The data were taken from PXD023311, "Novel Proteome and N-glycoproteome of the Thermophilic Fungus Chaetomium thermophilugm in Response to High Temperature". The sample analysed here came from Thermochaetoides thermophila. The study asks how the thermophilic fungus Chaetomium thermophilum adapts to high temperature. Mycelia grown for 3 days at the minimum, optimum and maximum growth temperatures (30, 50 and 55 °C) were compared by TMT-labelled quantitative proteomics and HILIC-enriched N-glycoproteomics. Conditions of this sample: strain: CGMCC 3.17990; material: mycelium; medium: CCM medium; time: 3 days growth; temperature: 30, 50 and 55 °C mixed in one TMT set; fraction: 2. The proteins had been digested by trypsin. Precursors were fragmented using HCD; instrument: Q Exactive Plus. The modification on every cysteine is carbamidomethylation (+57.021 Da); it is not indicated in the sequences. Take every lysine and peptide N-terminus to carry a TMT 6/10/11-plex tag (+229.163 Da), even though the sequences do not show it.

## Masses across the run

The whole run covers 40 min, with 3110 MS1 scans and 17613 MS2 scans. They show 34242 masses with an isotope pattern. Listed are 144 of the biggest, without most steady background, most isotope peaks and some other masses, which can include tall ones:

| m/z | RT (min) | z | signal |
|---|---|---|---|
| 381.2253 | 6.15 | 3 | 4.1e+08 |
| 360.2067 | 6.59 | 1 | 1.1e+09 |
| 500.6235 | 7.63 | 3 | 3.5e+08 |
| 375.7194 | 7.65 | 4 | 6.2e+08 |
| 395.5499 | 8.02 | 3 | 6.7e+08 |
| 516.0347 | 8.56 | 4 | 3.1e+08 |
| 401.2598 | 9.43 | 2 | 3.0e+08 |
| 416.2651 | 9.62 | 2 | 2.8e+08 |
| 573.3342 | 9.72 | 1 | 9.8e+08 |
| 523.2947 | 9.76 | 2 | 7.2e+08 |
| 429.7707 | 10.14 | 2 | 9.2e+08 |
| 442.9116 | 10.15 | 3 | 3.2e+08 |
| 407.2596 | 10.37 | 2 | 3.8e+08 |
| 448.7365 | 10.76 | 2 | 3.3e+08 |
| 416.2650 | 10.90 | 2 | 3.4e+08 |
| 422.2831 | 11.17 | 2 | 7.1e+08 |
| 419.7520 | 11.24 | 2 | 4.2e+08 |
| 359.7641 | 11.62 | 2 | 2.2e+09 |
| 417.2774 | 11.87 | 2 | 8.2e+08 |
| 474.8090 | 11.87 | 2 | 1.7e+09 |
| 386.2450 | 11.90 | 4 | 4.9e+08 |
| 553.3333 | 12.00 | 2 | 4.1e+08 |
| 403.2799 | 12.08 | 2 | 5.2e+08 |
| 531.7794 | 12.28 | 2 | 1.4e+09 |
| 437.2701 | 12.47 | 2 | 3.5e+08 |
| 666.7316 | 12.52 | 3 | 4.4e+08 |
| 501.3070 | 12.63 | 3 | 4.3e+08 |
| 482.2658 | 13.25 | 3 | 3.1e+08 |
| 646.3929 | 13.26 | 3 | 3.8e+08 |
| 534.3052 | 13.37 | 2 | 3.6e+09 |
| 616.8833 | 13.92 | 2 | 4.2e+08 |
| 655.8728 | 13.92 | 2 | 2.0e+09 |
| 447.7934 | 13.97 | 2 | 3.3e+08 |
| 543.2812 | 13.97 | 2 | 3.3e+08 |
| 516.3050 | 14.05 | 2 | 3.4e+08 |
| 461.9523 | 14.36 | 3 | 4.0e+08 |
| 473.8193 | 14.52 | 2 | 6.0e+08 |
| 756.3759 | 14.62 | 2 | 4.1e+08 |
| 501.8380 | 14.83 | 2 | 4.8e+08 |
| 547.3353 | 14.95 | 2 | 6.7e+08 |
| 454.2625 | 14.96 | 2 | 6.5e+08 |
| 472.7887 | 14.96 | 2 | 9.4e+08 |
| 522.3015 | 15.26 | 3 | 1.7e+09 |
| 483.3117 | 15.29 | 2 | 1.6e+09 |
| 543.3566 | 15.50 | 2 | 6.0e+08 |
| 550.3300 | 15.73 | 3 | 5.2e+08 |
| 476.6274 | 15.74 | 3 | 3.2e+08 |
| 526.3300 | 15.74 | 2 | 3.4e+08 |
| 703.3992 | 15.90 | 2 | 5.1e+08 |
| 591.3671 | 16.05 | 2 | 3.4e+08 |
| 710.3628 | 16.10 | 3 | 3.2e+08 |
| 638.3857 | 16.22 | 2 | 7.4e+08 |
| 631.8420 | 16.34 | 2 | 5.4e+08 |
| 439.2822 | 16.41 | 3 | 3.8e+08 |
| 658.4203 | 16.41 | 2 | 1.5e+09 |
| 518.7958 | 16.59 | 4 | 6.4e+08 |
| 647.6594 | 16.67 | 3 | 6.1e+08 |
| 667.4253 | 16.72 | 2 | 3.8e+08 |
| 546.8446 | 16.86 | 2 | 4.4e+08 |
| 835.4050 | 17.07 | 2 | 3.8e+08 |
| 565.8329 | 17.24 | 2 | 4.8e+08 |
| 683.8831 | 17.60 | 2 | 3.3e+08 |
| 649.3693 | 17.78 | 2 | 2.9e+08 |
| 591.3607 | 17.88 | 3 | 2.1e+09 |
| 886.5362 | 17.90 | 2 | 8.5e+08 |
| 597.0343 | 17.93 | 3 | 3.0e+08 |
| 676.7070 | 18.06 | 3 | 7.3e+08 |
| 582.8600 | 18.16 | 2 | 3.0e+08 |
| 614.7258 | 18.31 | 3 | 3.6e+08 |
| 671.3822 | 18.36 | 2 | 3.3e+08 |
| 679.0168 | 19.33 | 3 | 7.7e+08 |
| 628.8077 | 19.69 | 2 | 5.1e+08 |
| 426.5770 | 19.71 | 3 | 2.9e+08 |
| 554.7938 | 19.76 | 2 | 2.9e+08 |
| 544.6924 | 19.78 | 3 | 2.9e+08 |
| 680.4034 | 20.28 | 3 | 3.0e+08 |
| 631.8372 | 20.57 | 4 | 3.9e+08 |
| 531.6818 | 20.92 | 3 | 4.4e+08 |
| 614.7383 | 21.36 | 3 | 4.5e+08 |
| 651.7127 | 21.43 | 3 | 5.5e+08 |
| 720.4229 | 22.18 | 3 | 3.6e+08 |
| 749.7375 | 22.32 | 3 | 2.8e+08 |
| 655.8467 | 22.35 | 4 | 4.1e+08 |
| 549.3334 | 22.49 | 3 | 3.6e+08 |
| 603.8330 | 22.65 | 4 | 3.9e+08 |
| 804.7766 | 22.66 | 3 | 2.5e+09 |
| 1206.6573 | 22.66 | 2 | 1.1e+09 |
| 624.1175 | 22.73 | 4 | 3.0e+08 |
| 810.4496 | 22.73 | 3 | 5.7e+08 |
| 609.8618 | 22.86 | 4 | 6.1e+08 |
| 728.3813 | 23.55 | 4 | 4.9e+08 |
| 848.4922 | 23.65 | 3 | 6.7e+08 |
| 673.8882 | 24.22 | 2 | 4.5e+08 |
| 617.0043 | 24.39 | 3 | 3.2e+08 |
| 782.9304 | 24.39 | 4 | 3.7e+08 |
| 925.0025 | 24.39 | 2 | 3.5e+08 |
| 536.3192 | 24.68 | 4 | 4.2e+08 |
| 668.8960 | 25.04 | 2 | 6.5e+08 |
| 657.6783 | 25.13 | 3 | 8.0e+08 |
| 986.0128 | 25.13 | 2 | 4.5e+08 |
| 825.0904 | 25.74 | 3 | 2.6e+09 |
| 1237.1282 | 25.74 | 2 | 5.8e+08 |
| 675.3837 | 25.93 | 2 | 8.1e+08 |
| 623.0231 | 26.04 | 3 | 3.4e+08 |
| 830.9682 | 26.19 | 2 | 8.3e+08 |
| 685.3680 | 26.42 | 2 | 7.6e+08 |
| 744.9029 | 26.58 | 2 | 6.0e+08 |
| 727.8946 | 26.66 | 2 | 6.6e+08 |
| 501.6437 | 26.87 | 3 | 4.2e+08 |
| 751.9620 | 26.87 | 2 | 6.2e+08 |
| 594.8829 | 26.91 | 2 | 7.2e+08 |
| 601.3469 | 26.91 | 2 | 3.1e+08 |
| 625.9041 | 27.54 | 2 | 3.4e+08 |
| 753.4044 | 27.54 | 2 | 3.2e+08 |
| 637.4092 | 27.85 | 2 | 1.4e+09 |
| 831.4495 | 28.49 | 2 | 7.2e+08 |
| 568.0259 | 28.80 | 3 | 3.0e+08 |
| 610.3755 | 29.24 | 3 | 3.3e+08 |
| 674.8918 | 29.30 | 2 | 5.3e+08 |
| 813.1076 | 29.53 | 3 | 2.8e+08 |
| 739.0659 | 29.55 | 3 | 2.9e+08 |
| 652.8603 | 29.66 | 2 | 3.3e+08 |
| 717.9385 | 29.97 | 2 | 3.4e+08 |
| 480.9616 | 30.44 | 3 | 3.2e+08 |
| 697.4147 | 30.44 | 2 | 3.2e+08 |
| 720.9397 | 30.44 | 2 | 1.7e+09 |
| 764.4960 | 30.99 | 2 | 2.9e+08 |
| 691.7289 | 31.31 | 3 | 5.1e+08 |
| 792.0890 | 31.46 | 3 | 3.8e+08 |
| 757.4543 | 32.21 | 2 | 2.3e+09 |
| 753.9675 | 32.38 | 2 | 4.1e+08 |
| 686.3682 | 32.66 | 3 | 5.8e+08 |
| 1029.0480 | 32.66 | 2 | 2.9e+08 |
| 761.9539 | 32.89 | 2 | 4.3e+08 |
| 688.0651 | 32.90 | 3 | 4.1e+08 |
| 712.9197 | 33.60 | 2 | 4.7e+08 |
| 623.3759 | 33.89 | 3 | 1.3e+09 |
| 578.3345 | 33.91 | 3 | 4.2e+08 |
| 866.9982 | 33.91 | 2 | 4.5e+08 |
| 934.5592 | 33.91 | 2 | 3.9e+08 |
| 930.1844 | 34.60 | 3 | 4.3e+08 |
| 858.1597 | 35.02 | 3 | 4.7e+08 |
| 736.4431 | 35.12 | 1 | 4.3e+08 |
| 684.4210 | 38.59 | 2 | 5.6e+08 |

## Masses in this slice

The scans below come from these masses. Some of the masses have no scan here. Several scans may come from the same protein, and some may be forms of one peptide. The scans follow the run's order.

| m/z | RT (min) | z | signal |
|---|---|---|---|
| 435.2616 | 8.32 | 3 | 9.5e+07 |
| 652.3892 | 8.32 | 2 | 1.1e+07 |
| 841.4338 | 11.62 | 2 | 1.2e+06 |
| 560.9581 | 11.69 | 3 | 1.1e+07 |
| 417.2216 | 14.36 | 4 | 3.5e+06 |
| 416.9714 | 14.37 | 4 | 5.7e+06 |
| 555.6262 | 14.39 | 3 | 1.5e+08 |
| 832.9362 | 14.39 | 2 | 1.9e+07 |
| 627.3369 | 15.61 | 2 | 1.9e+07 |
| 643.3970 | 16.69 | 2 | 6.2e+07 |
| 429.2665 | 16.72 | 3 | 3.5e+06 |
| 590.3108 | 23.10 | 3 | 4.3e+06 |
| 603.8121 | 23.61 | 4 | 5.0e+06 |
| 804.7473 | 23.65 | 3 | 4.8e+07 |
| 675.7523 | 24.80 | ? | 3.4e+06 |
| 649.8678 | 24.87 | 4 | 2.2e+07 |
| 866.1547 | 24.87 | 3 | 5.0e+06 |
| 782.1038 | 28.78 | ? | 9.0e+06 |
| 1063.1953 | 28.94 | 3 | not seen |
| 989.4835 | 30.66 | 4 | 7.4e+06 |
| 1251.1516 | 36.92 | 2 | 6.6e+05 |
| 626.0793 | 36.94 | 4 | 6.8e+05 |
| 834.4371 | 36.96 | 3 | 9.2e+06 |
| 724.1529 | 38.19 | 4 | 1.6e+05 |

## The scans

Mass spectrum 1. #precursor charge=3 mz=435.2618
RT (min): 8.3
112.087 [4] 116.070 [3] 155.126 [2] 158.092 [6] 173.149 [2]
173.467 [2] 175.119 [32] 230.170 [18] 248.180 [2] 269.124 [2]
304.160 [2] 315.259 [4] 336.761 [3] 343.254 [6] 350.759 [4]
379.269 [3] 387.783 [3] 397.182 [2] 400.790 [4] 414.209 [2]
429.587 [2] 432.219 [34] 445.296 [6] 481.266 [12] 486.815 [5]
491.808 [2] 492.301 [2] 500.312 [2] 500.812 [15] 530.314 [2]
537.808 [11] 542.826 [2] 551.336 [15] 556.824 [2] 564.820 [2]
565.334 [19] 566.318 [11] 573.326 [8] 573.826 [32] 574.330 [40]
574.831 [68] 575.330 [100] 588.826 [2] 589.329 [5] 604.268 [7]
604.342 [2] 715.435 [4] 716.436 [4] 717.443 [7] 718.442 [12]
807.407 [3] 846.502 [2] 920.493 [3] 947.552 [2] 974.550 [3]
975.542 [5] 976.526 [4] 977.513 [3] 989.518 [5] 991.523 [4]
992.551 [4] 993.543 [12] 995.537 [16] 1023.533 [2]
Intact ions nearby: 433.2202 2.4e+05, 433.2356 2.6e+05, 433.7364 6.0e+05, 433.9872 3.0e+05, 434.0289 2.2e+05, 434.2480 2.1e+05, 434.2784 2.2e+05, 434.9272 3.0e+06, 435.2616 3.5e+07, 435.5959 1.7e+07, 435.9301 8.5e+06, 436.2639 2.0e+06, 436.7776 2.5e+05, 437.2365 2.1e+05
Matched peaks: [(112.087, "Imm-R-NH3"), (158.092, "y1-NH3"), (175.119, "y1"), (230.170, "intact tag"), (304.160, "y2"), (315.259, "a1"), (343.254, "b1"), (350.759, "b2²⁺"), (379.269, "b3²⁺"), (414.209, "y3-H2O"), (429.587, "prec-NH3³⁺"), (432.219, "y3"), (481.266, "y6²⁺"), (491.808, "b5-H2O²⁺"), (492.301, "b5-NH3²⁺"), (500.812, "b5²⁺"), (530.314, "int. KGD"), (556.824, "b6-NH3²⁺"), (565.334, "b6²⁺"), (604.268, "y5")]
Best match: IKGDQER
Match probability: 0.99

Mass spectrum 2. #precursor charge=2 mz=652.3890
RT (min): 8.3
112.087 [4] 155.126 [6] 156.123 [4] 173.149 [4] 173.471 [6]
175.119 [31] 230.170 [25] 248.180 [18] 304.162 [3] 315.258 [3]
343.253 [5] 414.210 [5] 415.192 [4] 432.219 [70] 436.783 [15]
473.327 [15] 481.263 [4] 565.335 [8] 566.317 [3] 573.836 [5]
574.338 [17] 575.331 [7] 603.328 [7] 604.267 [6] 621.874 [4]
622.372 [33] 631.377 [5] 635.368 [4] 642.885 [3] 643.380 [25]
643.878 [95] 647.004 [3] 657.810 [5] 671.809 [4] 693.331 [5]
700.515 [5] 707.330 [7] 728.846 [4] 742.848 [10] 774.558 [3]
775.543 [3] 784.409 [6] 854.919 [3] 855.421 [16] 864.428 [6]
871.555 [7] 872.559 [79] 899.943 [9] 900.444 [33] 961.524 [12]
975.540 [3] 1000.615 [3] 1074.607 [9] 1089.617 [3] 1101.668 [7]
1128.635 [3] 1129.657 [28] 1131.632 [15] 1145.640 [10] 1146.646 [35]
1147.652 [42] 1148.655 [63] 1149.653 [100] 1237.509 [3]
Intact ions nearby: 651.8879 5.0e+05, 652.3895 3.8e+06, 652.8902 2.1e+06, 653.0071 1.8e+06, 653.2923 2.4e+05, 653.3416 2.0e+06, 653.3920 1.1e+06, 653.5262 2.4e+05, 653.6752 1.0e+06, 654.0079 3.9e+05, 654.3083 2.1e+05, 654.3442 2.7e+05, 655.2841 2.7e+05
The same neutral mass as scan 1, in a different charge state and at about the same time. Shared peaks include that scan's b1, b6²⁺, y1, y2, y3, y5 and y6²⁺.
Matched peaks: [(112.087, "Imm-R-NH3"), (175.119, "y1"), (230.170, "intact tag"), (304.162, "y2"), (315.258, "a1"), (343.253, "b1"), (414.210, "y3-H2O"), (415.192, "y3-NH3"), (432.219, "y3"), (436.783, "b4²⁺"), (481.263, "y6²⁺"), (565.335, "b6²⁺"), (604.267, "y5"), (643.380, "prec-H2O²⁺"), (643.878, "prec-NH3²⁺"), (700.515, "b2"), (872.559, "b4"), (961.524, "y6"), (1000.615, "b5"), (1101.668, "a6"), (1129.657, "b6")]
Best match: IKGDQER
Match probability: 0.95

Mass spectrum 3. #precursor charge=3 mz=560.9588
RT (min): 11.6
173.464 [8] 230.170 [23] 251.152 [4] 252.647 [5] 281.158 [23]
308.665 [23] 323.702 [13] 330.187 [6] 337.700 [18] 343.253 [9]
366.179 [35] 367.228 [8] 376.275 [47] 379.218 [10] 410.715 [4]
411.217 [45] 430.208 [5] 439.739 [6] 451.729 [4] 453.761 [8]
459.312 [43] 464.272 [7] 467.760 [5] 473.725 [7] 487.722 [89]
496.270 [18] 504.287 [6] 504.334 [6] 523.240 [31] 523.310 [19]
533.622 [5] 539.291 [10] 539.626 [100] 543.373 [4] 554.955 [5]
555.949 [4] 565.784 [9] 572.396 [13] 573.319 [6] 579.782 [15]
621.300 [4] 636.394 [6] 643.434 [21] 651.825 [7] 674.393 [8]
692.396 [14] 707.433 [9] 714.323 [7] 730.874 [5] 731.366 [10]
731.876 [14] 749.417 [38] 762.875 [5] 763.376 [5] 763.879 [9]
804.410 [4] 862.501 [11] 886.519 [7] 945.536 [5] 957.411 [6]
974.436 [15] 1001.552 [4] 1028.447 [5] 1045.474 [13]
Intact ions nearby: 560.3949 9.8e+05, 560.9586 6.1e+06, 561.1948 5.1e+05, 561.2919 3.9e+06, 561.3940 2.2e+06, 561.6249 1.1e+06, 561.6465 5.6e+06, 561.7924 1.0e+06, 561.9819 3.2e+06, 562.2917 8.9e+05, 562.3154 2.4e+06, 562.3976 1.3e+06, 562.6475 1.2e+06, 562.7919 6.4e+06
Matched peaks: [(230.170, "intact tag"), (251.152, "b2²⁺"), (308.665, "b3²⁺"), (366.179, "b4²⁺"), (376.275, "y1"), (430.208, "b6²⁺"), (459.312, "y2-CH4SO"), (487.722, "b7²⁺"), (523.240, "b8²⁺"), (523.310, "y2"), (539.626, "prec-CH4SO³⁺"), (554.955, "prec-H2O³⁺"), (572.396, "y3-CH4SO"), (579.782, "b9²⁺"), (636.394, "y3"), (643.434, "y4-CH4SO"), (707.433, "y4"), (714.323, "b4-NH3"), (886.519, "y7-CH4SO"), (957.411, "b7-NH3"), (974.436, "b7"), (1001.552, "y8-CH4SO"), (1028.447, "b8-NH3"), (1045.474, "b8")]
Best match: RDDDAGDALM(+15.99)K
Match probability: 0.99
Likely co-fragmented peptide: HHGIM(+15.99)IGMGQK (3+, m/z 561.65): b2 504.287, y2 504.334, b4 674.393, y4 692.396, y5 749.417, y6 862.501

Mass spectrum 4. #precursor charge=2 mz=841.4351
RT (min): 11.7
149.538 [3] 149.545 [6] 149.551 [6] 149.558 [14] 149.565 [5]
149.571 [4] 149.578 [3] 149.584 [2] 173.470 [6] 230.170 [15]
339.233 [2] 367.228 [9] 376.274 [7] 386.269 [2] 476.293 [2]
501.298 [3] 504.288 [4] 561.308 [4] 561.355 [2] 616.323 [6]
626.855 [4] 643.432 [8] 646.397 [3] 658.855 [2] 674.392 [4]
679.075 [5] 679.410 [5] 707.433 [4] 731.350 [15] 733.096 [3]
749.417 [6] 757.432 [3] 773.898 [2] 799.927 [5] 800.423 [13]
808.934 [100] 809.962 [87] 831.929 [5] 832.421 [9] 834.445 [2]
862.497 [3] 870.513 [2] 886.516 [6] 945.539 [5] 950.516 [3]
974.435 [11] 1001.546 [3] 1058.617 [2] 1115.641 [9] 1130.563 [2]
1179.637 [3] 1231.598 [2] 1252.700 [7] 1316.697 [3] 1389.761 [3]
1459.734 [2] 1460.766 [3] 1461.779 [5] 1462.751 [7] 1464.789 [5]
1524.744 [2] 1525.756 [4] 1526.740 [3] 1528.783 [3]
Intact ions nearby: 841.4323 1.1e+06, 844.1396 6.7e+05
Matched peaks: [(230.170, "intact tag"), (376.274, "y1"), (386.269, "b1"), (501.298, "b2"), (616.323, "b3"), (643.432, "y4-CH4SO"), (707.433, "y4"), (731.350, "b4"), (808.934, "prec-CH4SO²⁺"), (831.929, "prec-H2O²⁺"), (832.421, "prec-NH3²⁺"), (886.516, "y7-CH4SO"), (950.516, "y7"), (974.435, "b7"), (1001.546, "y8-CH4SO"), (1231.598, "y10-CH4SO")]
Best match: RDDDAGDALM(+15.99)K isolated at M+1
Match probability: 0.55
Lower-ranked matches: other, 0.45

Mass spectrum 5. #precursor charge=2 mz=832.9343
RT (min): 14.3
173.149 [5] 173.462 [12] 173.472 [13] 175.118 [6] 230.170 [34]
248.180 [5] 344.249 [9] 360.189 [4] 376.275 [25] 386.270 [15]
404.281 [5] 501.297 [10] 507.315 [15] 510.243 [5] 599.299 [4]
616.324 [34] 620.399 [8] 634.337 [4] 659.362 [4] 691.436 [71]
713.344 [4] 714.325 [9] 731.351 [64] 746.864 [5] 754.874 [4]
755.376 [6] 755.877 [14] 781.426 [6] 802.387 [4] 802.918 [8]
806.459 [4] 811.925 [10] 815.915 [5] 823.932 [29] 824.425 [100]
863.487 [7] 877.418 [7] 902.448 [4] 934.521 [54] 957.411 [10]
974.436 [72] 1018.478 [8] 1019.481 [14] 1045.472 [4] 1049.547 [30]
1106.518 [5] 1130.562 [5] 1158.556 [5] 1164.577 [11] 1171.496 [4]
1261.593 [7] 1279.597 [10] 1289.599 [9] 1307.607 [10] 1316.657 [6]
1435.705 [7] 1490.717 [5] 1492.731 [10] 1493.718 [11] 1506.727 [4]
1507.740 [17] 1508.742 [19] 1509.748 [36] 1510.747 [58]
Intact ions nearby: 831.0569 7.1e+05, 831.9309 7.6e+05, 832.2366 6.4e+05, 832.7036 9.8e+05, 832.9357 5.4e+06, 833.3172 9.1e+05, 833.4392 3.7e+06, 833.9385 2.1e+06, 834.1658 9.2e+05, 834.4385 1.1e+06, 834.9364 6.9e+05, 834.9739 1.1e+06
Against scan 3, the neutral mass is about 16.00 Da lighter. Recurring here: that scan's b7, b8 and y1. Moved by the same mass: that scan's y2 to 507.315, y3 to 620.399, y4 to 691.436.
Matched peaks: [(230.170, "intact tag"), (376.275, "y1"), (386.270, "b1"), (501.297, "b2"), (507.315, "y2"), (599.299, "b3-NH3"), (616.324, "b3"), (620.399, "y3"), (691.436, "y4"), (713.344, "b4-H2O"), (714.325, "b4-NH3"), (731.351, "b4"), (802.387, "b5"), (806.459, "y5"), (823.932, "prec-H2O²⁺"), (824.425, "prec-NH3²⁺"), (863.487, "y6"), (934.521, "y7"), (957.411, "b7-NH3"), (974.436, "b7"), (1045.472, "b8"), (1049.547, "y8"), (1130.562, "a9"), (1158.556, "b9"), (1164.577, "y9"), (1261.593, "y10-H2O"), (1279.597, "y10"), (1289.599, "b10")]
Best match: RDDDAGDALMK
Match probability: 0.99

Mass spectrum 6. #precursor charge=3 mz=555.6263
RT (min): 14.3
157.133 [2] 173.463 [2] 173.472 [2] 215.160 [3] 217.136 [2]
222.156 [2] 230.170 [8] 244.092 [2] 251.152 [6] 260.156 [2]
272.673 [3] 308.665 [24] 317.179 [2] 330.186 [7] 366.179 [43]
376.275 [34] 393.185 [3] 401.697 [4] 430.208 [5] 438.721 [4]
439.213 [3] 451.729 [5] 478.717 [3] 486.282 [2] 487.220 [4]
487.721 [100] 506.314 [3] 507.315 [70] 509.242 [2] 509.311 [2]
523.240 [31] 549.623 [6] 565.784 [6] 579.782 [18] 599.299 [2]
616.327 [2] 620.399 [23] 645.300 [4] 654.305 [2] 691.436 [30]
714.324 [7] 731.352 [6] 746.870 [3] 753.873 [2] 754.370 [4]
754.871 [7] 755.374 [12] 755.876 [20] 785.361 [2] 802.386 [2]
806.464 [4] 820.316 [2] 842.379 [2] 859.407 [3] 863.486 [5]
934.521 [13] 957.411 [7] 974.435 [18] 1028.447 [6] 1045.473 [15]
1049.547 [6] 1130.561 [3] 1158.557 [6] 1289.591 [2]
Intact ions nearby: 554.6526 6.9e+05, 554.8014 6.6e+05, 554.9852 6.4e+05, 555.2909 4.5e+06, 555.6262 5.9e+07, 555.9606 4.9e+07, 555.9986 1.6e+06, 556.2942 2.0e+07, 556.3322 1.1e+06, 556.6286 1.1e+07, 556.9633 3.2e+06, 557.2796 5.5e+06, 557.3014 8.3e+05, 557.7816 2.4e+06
The same neutral mass as scan 5, in a different charge state and at about the same time. Recurring here: scan 5's y1, y2, y3, y4, y5, y6, y7 and y8.
Matched peaks: [(230.170, "intact tag"), (244.092, "int. DAG"), (251.152, "b2²⁺"), (308.665, "b3²⁺"), (366.179, "b4²⁺"), (376.275, "y1"), (393.185, "b5-NH3²⁺"), (401.697, "b5²⁺"), (430.208, "b6²⁺"), (478.717, "b7-H2O²⁺"), (487.721, "b7²⁺"), (507.315, "y2"), (523.240, "b8²⁺"), (549.623, "prec-H2O³⁺"), (579.782, "b9²⁺"), (599.299, "b3-NH3"), (616.327, "b3"), (620.399, "y3"), (645.300, "b10²⁺"), (691.436, "y4"), (714.324, "b4-NH3"), (731.352, "b4"), (785.361, "b5-NH3"), (802.386, "b5"), (806.464, "y5"), (842.379, "b6-NH3"), (859.407, "b6"), (863.486, "y6"), (934.521, "y7"), (957.411, "b7-NH3"), (974.435, "b7"), (1028.447, "b8-NH3"), (1045.473, "b8"), (1049.547, "y8"), (1130.561, "a9"), (1158.557, "b9"), (1289.591, "b10")]
Best match: RDDDAGDALMK
Match probability: 0.99

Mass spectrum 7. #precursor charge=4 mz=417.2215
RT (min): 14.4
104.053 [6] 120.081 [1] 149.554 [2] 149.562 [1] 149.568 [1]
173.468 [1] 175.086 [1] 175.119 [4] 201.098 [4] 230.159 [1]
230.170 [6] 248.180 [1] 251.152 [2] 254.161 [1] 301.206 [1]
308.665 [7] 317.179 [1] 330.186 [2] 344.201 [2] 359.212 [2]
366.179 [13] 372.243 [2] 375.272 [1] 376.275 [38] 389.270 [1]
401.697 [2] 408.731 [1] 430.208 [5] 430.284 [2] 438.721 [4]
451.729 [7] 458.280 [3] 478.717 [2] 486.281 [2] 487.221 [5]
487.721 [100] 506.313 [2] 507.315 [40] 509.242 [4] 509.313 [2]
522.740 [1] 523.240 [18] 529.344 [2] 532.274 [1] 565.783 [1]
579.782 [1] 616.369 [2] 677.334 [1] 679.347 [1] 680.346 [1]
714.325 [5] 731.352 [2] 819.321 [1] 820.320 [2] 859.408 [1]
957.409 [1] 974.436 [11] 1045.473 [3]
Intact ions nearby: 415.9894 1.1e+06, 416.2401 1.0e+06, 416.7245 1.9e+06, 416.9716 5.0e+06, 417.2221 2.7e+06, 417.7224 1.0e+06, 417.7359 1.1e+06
Matched peaks: [(104.053, "Imm-M"), (230.170, "intact tag"), (251.152, "b2²⁺"), (254.161, "y2²⁺"), (308.665, "b3²⁺"), (366.179, "b4²⁺"), (376.275, "y1"), (401.697, "b5²⁺"), (430.208, "b6²⁺"), (478.717, "b7-H2O²⁺"), (487.721, "b7²⁺"), (507.315, "y2"), (523.240, "b8²⁺"), (579.782, "b9²⁺"), (714.325, "b4-NH3"), (731.352, "b4"), (859.408, "b6"), (957.409, "b7-NH3"), (974.436, "b7"), (1045.473, "b8")]
Best match: RDDDAGDALMK isolated at M+1
Match probability: 0.99

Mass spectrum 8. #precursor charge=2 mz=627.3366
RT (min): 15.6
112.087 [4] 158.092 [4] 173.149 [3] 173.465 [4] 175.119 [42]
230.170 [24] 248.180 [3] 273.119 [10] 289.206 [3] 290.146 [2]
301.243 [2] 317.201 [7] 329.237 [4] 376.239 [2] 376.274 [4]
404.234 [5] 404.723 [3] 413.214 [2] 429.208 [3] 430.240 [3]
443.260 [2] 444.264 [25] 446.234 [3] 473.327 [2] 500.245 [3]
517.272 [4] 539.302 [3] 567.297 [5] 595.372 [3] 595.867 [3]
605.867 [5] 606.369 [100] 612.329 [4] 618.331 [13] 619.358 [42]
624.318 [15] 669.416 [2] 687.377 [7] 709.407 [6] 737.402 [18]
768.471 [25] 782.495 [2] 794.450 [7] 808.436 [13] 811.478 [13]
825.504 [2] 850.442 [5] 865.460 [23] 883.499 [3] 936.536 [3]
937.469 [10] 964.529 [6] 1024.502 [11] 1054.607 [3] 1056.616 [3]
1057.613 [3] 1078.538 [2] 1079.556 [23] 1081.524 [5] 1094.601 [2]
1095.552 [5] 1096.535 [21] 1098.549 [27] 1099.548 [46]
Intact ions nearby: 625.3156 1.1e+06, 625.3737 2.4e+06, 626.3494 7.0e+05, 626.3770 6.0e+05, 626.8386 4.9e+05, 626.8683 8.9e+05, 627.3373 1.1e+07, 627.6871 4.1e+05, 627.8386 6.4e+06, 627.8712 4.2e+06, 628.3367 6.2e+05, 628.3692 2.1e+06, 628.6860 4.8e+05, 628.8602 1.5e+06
Matched peaks: [(112.087, "Imm-R-NH3"), (158.092, "y1-NH3"), (175.119, "y1"), (230.170, "intact tag"), (273.119, "y2-NH3"), (289.206, "a1"), (290.146, "y2"), (317.201, "b1"), (376.239, "a2"), (404.234, "b2"), (429.208, "y4-NH3"), (446.234, "y4"), (500.245, "y5-NH3"), (517.272, "y5"), (539.302, "a3"), (567.297, "b3"), (618.331, "prec-H2O²⁺"), (624.318, "b4"), (687.377, "y7"), (709.407, "a5"), (737.402, "b5"), (808.436, "b6"), (850.442, "y8"), (865.460, "b7"), (936.536, "a8"), (937.469, "y9"), (964.529, "b8"), (1079.556, "b9")]
Best match: SSYGLAGVDR
Match probability: 0.99

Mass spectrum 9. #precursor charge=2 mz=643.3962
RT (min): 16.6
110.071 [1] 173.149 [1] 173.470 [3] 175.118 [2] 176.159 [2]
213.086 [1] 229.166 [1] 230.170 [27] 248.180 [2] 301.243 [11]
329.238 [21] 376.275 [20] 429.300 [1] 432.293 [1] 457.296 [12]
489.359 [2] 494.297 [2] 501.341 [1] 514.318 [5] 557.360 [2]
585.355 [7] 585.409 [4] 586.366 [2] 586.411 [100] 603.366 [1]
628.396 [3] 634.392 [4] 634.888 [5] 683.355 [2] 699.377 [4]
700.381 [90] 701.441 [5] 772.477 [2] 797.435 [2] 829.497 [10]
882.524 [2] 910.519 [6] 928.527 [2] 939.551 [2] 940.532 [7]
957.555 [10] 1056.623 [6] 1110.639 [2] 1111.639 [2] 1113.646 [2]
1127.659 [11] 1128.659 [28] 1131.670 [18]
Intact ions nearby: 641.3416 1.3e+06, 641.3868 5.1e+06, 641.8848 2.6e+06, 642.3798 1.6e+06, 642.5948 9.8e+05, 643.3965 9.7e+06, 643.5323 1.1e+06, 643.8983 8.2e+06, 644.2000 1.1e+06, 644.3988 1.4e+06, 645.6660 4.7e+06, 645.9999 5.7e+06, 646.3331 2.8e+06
Matched peaks: [(213.086, "int. DP"), (230.170, "intact tag"), (301.243, "a1"), (329.238, "b1"), (376.275, "y1"), (429.300, "a2"), (457.296, "b2"), (489.359, "y2"), (514.318, "b3"), (557.360, "a4"), (585.355, "b4"), (586.411, "y3"), (634.392, "prec-H2O²⁺"), (634.888, "prec-NH3²⁺"), (683.355, "b5-NH3"), (700.381, "b5"), (701.441, "y4"), (772.477, "y5"), (797.435, "b6"), (829.497, "y6"), (882.524, "a7"), (910.519, "b7"), (939.551, "y7-H2O"), (940.532, "y7-NH3"), (957.555, "y7")]
Best match: VQGADPLK
Match probability: 0.99

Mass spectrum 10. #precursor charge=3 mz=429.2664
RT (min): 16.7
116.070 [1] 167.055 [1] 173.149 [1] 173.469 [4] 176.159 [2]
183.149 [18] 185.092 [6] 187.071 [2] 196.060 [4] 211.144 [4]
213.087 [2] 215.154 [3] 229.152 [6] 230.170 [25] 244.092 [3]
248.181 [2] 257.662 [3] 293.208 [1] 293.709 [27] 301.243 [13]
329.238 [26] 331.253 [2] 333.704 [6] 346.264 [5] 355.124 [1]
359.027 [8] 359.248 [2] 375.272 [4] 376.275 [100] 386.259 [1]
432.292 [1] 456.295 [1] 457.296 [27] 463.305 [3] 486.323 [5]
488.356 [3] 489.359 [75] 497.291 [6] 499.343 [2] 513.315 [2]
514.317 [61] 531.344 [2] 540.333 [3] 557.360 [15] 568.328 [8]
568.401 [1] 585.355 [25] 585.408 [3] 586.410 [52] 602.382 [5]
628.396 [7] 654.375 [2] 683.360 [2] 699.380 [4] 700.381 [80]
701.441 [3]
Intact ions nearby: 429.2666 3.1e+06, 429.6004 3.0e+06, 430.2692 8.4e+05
Same neutral mass as scan 9, in a different charge state and at about the same time. The peaks in common include that scan's b2, b3, b4, b5, y1, y2, y3 and y4.
Matched peaks: [(183.149, "int. PL-CO"), (185.092, "int. DP-CO"), (187.071, "int. AD"), (211.144, "int. PL"), (213.087, "int. DP"), (230.170, "intact tag"), (244.092, "int. GAD"), (293.709, "y3²⁺"), (301.243, "a1"), (329.238, "b1"), (359.248, "y1-NH3"), (376.275, "y1"), (457.296, "b2"), (486.323, "a3"), (489.359, "y2"), (497.291, "b3-NH3"), (514.317, "b3"), (557.360, "a4"), (568.328, "b4-NH3"), (568.401, "y3-H2O"), (585.355, "b4"), (586.410, "y3"), (683.360, "b5-NH3"), (700.381, "b5"), (701.441, "y4")]
Best match: VQGADPLK
Match probability: 0.99

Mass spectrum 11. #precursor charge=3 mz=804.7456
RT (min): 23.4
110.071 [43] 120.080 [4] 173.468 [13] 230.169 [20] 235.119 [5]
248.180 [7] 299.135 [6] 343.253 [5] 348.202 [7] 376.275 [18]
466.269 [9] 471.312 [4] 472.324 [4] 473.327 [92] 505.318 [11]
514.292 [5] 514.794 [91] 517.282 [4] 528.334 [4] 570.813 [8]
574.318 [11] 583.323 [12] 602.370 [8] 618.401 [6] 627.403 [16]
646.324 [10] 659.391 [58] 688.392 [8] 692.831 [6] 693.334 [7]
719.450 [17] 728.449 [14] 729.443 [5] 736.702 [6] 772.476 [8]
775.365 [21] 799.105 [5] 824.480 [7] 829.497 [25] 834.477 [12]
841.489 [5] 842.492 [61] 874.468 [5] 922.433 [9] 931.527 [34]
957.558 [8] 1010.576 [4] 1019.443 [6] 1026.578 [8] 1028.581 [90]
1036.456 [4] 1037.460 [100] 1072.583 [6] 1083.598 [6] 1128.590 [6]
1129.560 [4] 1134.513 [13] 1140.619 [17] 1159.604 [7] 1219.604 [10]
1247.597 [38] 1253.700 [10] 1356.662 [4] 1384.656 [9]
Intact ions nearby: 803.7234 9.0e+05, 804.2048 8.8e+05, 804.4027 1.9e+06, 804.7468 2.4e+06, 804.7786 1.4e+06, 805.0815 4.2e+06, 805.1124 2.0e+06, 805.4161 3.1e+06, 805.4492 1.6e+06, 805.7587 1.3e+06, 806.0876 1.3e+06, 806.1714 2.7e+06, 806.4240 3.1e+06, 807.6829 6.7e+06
Matched peaks: [(110.071, "Imm-H"), (120.080, "Imm-F"), (230.169, "intact tag"), (235.119, "int. HP"), (348.202, "int. PIH"), (376.275, "y1"), (466.269, "y6²⁺"), (505.318, "y2"), (514.794, "y7²⁺"), (517.282, "b3"), (574.318, "y8-H2O²⁺"), (583.323, "y8²⁺"), (618.401, "y3"), (646.324, "b4"), (688.392, "y10²⁺"), (692.831, "b10²⁺"), (693.334, "b10²⁺ 13C"), (719.450, "y4"), (775.365, "b5"), (834.477, "y5"), (922.433, "b6"), (931.527, "y6"), (1010.576, "y7-H2O"), (1019.443, "b7-H2O"), (1028.581, "y7"), (1037.460, "b7"), (1134.513, "b8"), (1219.604, "a9"), (1247.597, "b9"), (1356.662, "a10"), (1384.656, "b10")]
Best match: DATEEFDPIHPPDTLEK
Match probability: 0.99
Likely co-fragmented peptide: LQGVTNPSGGLSDGAGLGEPK (3+, m/z 804.78): b2 471.312, y2 473.327, b3 528.334, y3 602.370, b4 627.403, y4 659.391, b5 728.449, y5 772.476, y6 829.497, b6 842.492, y8 957.558, b8 1026.578, y9 1072.583, b9 1083.598, b10 1140.619, b11 1253.700

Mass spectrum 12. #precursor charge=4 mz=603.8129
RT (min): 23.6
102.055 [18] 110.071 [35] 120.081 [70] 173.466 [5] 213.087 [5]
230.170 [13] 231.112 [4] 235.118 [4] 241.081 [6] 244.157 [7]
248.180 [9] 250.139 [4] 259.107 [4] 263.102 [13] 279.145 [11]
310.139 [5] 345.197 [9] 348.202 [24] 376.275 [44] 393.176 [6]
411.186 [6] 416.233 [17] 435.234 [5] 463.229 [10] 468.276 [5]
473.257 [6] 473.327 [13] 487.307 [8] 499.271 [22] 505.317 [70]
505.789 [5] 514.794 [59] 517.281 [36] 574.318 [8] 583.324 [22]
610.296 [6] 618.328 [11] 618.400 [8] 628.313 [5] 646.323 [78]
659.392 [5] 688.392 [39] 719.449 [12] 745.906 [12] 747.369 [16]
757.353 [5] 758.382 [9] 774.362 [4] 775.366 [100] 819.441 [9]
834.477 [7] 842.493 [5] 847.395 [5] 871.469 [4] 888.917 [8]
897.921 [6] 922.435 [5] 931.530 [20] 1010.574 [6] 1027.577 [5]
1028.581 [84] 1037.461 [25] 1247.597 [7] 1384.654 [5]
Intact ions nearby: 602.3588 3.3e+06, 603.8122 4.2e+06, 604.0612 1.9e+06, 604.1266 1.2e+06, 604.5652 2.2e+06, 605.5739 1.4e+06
Same neutral mass as scan 11, at another charge and at about the same time. Shared peaks include that scan's y3, y4, y5, y6, y7, y7²⁺, y8²⁺ and y10²⁺.
Matched peaks: [(102.055, "Imm-E"), (110.071, "Imm-H"), (120.081, "Imm-F"), (213.087, "int. DP"), (230.170, "intact tag"), (235.118, "int. HP"), (244.157, "y2-H2O²⁺"), (263.102, "int. FD"), (310.139, "int. PPD"), (345.197, "b1"), (348.202, "int. PIH"), (376.275, "y1"), (411.186, "int. PPDT"), (416.233, "b2"), (463.229, "int. DPIH"), (487.307, "y2-H2O"), (499.271, "b3-H2O"), (505.317, "y2"), (505.789, "y7-H2O²⁺"), (514.794, "y7²⁺"), (517.281, "b3"), (574.318, "y8-H2O²⁺"), (583.324, "y8²⁺"), (618.328, "a4"), (618.400, "y3"), (628.313, "b4-H2O"), (646.323, "b4"), (688.392, "y10²⁺"), (719.449, "y4"), (745.906, "y11²⁺"), (747.369, "a5"), (757.353, "b5-H2O"), (775.366, "b5"), (819.441, "y12²⁺"), (834.477, "y5"), (847.395, "b13²⁺"), (888.917, "b14-H2O²⁺"), (897.921, "b14²⁺"), (922.435, "b6"), (931.530, "y6"), (1010.574, "y7-H2O"), (1028.581, "y7"), (1037.461, "b7"), (1247.597, "b9"), (1384.654, "b10")]
Best match: DATEEFDPIHPPDTLEK
Match probability: 0.99

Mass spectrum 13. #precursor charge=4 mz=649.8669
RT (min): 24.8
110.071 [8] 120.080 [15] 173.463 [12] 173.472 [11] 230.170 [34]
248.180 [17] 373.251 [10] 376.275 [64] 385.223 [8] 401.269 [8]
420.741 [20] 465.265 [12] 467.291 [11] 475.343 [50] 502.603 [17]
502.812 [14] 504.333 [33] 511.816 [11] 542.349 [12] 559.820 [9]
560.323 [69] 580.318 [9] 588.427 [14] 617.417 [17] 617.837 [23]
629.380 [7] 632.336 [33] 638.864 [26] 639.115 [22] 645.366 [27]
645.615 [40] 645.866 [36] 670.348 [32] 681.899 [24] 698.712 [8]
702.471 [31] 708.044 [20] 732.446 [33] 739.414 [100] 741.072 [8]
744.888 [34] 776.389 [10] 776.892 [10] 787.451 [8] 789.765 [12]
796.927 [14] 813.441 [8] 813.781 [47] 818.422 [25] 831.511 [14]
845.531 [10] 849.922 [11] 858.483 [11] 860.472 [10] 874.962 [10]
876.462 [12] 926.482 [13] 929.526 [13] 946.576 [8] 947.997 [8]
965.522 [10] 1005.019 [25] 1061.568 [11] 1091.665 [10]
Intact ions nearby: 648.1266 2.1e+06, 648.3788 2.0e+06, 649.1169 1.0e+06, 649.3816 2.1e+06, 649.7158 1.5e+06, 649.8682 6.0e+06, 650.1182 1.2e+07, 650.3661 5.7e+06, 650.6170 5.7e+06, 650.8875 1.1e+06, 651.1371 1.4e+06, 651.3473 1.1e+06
Matched peaks: [(120.080, "Imm-F"), (230.170, "intact tag"), (373.251, "b3²⁺"), (376.275, "y1"), (467.291, "b5²⁺"), (475.343, "y2"), (502.603, "b10³⁺"), (502.812, "b6²⁺"), (560.323, "b7²⁺"), (588.427, "y3"), (617.837, "b8²⁺"), (632.336, "b13³⁺"), (645.366, "prec-H2O⁴⁺"), (645.615, "prec-NH3⁴⁺"), (645.866, "prec-NH3⁴⁺ 13C"), (670.348, "b14³⁺"), (681.899, "y9²⁺"), (702.471, "y4"), (708.044, "b15³⁺"), (739.414, "y10²⁺"), (741.072, "b16³⁺"), (744.888, "b10-NH3²⁺"), (796.927, "y11²⁺"), (818.422, "b11-NH3²⁺"), (831.511, "y5"), (874.962, "b12-NH3²⁺"), (926.482, "y14²⁺"), (947.997, "b13²⁺"), (1005.019, "b14²⁺"), (1061.568, "b15²⁺"), (1091.665, "y7")]
Best match: KGTTSAN(+0.98)DRDFLENIVK
Match probability: 0.99

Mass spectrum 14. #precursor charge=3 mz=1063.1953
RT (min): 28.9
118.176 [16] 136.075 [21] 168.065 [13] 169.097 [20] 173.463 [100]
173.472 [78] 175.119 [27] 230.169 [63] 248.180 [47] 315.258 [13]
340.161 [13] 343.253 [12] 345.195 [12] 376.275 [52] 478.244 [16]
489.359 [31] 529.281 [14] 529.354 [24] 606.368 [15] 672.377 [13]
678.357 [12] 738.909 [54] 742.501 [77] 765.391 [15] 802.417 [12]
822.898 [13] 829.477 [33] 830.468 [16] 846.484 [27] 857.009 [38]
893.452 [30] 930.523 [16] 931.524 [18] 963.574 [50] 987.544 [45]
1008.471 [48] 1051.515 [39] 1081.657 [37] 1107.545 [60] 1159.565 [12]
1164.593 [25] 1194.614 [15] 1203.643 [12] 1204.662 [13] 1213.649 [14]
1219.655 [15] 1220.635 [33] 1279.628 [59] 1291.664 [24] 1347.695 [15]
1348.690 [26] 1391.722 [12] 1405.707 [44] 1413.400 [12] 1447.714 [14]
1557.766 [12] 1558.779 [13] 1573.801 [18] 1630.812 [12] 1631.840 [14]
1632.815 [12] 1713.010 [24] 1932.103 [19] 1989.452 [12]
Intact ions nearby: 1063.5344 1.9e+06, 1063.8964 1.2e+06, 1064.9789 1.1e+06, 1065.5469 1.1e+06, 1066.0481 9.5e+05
Matched peaks: [(175.119, "y1"), (230.169, "intact tag"), (315.258, "a1"), (343.253, "b1"), (478.244, "y4"), (529.354, "b3"), (678.357, "y6"), (765.391, "y7"), (829.477, "b5"), (893.452, "y8"), (930.523, "b6"), (931.524, "b6 13C"), (987.544, "b7"), (1008.471, "y9"), (1107.545, "y10"), (1213.649, "b9"), (1220.635, "y11"), (1291.664, "y12"), (1348.690, "y13"), (1405.707, "y14"), (1557.766, "b13"), (1558.779, "b13 13C"), (1573.801, "y16"), (1630.812, "y17")]
Best match: ISVWNTGPEAGTDGPAGGAIVN(+0.98)QSSIATMR
Match probability: 0.95

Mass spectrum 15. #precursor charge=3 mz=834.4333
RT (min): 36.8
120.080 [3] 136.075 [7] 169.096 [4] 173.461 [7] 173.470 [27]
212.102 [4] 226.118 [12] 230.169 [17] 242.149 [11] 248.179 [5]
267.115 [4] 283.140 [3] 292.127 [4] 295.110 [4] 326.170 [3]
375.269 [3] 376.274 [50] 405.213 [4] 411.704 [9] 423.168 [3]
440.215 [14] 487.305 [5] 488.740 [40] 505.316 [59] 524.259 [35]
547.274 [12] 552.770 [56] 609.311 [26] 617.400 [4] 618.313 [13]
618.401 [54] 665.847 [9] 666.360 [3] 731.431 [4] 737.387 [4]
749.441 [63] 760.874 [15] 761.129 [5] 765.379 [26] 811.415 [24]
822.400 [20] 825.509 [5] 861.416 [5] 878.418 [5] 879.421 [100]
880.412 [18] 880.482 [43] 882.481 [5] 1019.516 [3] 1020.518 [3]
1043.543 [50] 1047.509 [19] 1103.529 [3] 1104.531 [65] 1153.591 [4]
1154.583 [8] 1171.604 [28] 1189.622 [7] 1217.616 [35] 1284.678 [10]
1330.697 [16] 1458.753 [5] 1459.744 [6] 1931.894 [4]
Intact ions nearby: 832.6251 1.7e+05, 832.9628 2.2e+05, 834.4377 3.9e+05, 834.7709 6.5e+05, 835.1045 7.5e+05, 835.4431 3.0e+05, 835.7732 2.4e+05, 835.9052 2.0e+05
Matched peaks: [(120.080, "Imm-F"), (136.075, "Imm-Y"), (169.096, "int. PA"), (212.102, "int. GGP"), (226.118, "int. GPA"), (230.169, "intact tag"), (242.149, "int. LQ"), (267.115, "int. YM-CO"), (283.140, "int. GGPA"), (292.127, "int. QY"), (295.110, "int. YM"), (376.274, "y1"), (405.213, "int. LQY"), (423.168, "int. QYM"), (487.305, "y2-H2O"), (505.316, "y2"), (547.274, "b3"), (618.313, "b4"), (618.401, "y3"), (731.431, "y4-H2O"), (737.387, "a5"), (749.441, "y4"), (765.379, "b5"), (822.400, "b6"), (861.416, "b7-H2O"), (879.421, "b7"), (880.482, "y5"), (1019.516, "a9"), (1020.518, "a9 13C"), (1043.543, "y6"), (1047.509, "b9"), (1104.531, "b10"), (1153.591, "y7-H2O"), (1154.583, "y7-NH3"), (1171.604, "y7"), (1189.622, "a11"), (1217.616, "b11"), (1284.678, "y8"), (1330.697, "b12"), (1458.753, "b13"), (1459.744, "b13 13C")]
Best match: MADAFGGPAGLLQYMMIEK
Match probability: 0.99

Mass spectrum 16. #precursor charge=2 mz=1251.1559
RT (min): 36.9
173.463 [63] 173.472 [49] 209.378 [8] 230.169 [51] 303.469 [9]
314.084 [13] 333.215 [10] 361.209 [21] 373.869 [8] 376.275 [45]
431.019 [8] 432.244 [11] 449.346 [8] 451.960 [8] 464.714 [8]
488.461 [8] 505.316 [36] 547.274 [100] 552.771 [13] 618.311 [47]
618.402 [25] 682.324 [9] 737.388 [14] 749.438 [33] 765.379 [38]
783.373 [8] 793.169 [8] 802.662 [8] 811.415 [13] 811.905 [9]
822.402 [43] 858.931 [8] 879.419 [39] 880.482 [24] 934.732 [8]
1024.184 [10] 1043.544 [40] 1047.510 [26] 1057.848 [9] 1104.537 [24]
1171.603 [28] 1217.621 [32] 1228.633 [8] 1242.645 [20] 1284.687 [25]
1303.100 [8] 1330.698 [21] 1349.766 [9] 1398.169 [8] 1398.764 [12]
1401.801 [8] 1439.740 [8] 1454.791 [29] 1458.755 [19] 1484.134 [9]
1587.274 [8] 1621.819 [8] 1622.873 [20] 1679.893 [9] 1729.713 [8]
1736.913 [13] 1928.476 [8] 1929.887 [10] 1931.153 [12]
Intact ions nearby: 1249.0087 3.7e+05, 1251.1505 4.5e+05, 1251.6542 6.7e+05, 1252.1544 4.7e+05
The same neutral mass as scan 15, in a different charge state and at about the same time. The peaks in common include that scan's y1, y2, y3, y4, y5, y6, y7 and y8.
Matched peaks: [(230.169, "intact tag"), (333.215, "a1"), (361.209, "b1"), (376.275, "y1"), (432.244, "b2"), (505.316, "y2"), (547.274, "b3"), (618.311, "b4"), (618.402, "y3"), (737.388, "a5"), (749.438, "y4"), (765.379, "b5"), (822.402, "b6"), (879.419, "b7"), (880.482, "y5"), (1043.544, "y6"), (1047.510, "b9"), (1104.537, "b10"), (1171.603, "y7"), (1217.621, "b11"), (1242.645, "prec-NH3²⁺"), (1284.687, "y8"), (1330.698, "b12"), (1454.791, "y10"), (1458.755, "b13"), (1621.819, "b14"), (1622.873, "y12"), (1679.893, "y13"), (1736.913, "y14")]
Best match: MADAFGGPAGLLQYMMIEK
Match probability: 0.99

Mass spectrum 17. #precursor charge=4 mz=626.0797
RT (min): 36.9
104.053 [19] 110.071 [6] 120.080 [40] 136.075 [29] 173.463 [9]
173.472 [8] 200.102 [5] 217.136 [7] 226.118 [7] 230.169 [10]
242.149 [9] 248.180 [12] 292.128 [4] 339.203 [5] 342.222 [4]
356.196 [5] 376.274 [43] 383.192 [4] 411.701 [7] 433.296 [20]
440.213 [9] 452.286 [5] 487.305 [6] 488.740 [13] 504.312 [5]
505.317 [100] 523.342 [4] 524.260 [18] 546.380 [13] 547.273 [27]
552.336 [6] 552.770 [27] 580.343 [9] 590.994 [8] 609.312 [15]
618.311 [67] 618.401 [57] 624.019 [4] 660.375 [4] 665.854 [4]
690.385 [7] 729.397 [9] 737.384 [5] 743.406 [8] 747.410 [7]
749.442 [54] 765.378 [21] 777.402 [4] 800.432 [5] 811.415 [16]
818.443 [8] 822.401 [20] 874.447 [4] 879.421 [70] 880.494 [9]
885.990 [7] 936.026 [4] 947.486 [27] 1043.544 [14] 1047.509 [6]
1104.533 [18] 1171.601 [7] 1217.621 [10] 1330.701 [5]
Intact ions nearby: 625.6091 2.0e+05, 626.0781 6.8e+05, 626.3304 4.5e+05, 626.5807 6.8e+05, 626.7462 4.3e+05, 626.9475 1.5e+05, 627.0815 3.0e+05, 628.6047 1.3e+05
Same neutral mass as scan 16, at another charge and at about the same time. The peaks in common include that scan's b11, b12, y1, y2, y3, y4, y6 and y7.
Matched peaks: [(104.053, "Imm-M"), (120.080, "Imm-F"), (136.075, "Imm-Y"), (226.118, "int. GPA"), (230.169, "intact tag"), (242.149, "int. LQ"), (292.128, "int. QY"), (339.203, "int. PAGL"), (376.274, "y1"), (452.286, "int. PAGLL"), (487.305, "y2-H2O"), (505.317, "y2"), (547.273, "b3"), (580.343, "int. PAGLLQ"), (618.311, "b4"), (618.401, "y3"), (690.385, "y9-H2O²⁺"), (737.384, "a5"), (749.442, "y4"), (765.378, "b5"), (822.401, "b6"), (879.421, "b7"), (1043.544, "y6"), (1047.509, "b9"), (1104.533, "b10"), (1171.601, "y7"), (1217.621, "b11"), (1330.701, "b12")]
Best match: MADAFGGPAGLLQYMMIEK
Match probability: 0.99

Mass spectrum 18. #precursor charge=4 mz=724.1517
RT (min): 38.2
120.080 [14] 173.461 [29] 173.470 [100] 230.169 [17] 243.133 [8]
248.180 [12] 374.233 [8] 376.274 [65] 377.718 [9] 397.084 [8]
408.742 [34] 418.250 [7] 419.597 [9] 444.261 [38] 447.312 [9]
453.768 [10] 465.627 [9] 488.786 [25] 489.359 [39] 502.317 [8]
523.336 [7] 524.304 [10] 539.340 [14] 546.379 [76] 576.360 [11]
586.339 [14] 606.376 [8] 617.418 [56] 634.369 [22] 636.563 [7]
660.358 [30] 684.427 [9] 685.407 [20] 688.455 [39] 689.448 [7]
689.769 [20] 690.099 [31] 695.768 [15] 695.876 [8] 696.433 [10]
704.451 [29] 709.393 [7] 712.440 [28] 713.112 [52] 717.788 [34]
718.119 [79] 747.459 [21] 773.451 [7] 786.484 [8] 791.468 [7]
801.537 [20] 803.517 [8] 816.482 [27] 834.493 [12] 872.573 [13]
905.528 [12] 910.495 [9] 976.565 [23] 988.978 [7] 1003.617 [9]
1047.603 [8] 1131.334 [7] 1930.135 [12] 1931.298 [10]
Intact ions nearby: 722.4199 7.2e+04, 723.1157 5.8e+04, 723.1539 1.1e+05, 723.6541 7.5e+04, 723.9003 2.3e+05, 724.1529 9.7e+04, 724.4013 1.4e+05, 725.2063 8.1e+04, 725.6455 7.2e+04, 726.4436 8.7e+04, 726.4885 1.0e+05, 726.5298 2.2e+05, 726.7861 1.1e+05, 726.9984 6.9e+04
Matched peaks: [(120.080, "Imm-F"), (230.169, "intact tag"), (376.274, "y1"), (489.359, "y2"), (502.317, "y8²⁺"), (546.379, "y3"), (606.376, "a4"), (617.418, "y4"), (634.369, "b4"), (688.455, "y5"), (747.459, "b5"), (801.537, "y6"), (816.482, "b6-H2O"), (834.493, "b6"), (872.573, "y7"), (905.528, "b7"), (976.565, "b8"), (1003.617, "y8"), (1047.603, "b9")]
Best match: AVSFLSAAASNAAEIEQMALAAGLK isolated at M+1
Match probability: 0.98

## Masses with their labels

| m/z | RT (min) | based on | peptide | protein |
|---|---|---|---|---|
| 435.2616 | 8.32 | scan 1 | IKGDQER | Band 7 domain-containing protein (G0S372) |
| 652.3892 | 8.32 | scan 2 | IKGDQER | Band 7 domain-containing protein (G0S372) |
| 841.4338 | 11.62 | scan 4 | RDDDAGDALM(+15.99)K isolated at M+1 (uncertain) | Band 7 domain-containing protein (G0S372), if the peptide is right |
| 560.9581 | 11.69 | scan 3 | RDDDAGDALM(+15.99)K | Band 7 domain-containing protein (G0S372) |
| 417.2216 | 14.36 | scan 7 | RDDDAGDALMK isolated at M+1 | Band 7 domain-containing protein (G0S372) |
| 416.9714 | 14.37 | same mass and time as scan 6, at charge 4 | RDDDAGDALMK | Band 7 domain-containing protein (G0S372) |
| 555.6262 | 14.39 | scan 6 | RDDDAGDALMK | Band 7 domain-containing protein (G0S372) |
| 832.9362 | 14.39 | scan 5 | RDDDAGDALMK | Band 7 domain-containing protein (G0S372) |
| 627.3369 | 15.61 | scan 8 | SSYGLAGVDR | L-lactate dehydrogenase (cytochrome) (G0S561) |
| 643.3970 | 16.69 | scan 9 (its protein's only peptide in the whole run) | VQGADPLK | Putative thioredoxin protein (G0SHR8) (rests on one peptide) |
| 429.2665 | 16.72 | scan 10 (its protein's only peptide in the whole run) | VQGADPLK | Putative thioredoxin protein (G0SHR8) (rests on one peptide) |
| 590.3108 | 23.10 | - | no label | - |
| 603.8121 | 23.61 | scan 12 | DATEEFDPIHPPDTLEK | L-lactate dehydrogenase (cytochrome) (G0S561) |
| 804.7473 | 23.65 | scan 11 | DATEEFDPIHPPDTLEK | L-lactate dehydrogenase (cytochrome) (G0S561) |
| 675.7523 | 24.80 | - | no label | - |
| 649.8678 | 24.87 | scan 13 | KGTTSAN(+0.98)DRDFLENIVK | Band 7 domain-containing protein (G0S372) |
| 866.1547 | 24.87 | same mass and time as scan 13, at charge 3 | KGTTSAN(+0.98)DRDFLENIVK | Band 7 domain-containing protein (G0S372) |
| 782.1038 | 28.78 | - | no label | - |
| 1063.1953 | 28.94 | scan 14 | ISVWNTGPEAGTDGPAGGAIVN(+0.98)QSSIATMR | Band 7 domain-containing protein (G0S372) |
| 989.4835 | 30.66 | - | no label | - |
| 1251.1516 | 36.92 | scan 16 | MADAFGGPAGLLQYMMIEK | Band 7 domain-containing protein (G0S372) |
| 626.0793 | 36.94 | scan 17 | MADAFGGPAGLLQYMMIEK | Band 7 domain-containing protein (G0S372) |
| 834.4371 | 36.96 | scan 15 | MADAFGGPAGLLQYMMIEK | Band 7 domain-containing protein (G0S372) |
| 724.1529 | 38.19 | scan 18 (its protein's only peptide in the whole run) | AVSFLSAAASNAAEIEQMALAAGLK isolated at M+1 | Uncharacterized protein (G0RZL7) (rests on one peptide) |

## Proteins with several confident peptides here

- Scans 1, 2, 3, 5, 6, 7, 13, 14, 15, 16 and 17: 5 peptides of Band 7 domain-containing protein (CTHT_0019930, G0S372, Chaetomium thermophilum). These scans cover residues 103-113, 126-142, 248-254, 468-486 and 507-536 of its 582 residues. Scan 4 may belong here too.
- Scans 8, 11 and 12: 2 peptides of L-lactate dehydrogenase (cytochrome) (CTHT_0032370, G0S561, Chaetomium thermophilum). These scans cover residues 50-66 and 421-430 of its 498 residues.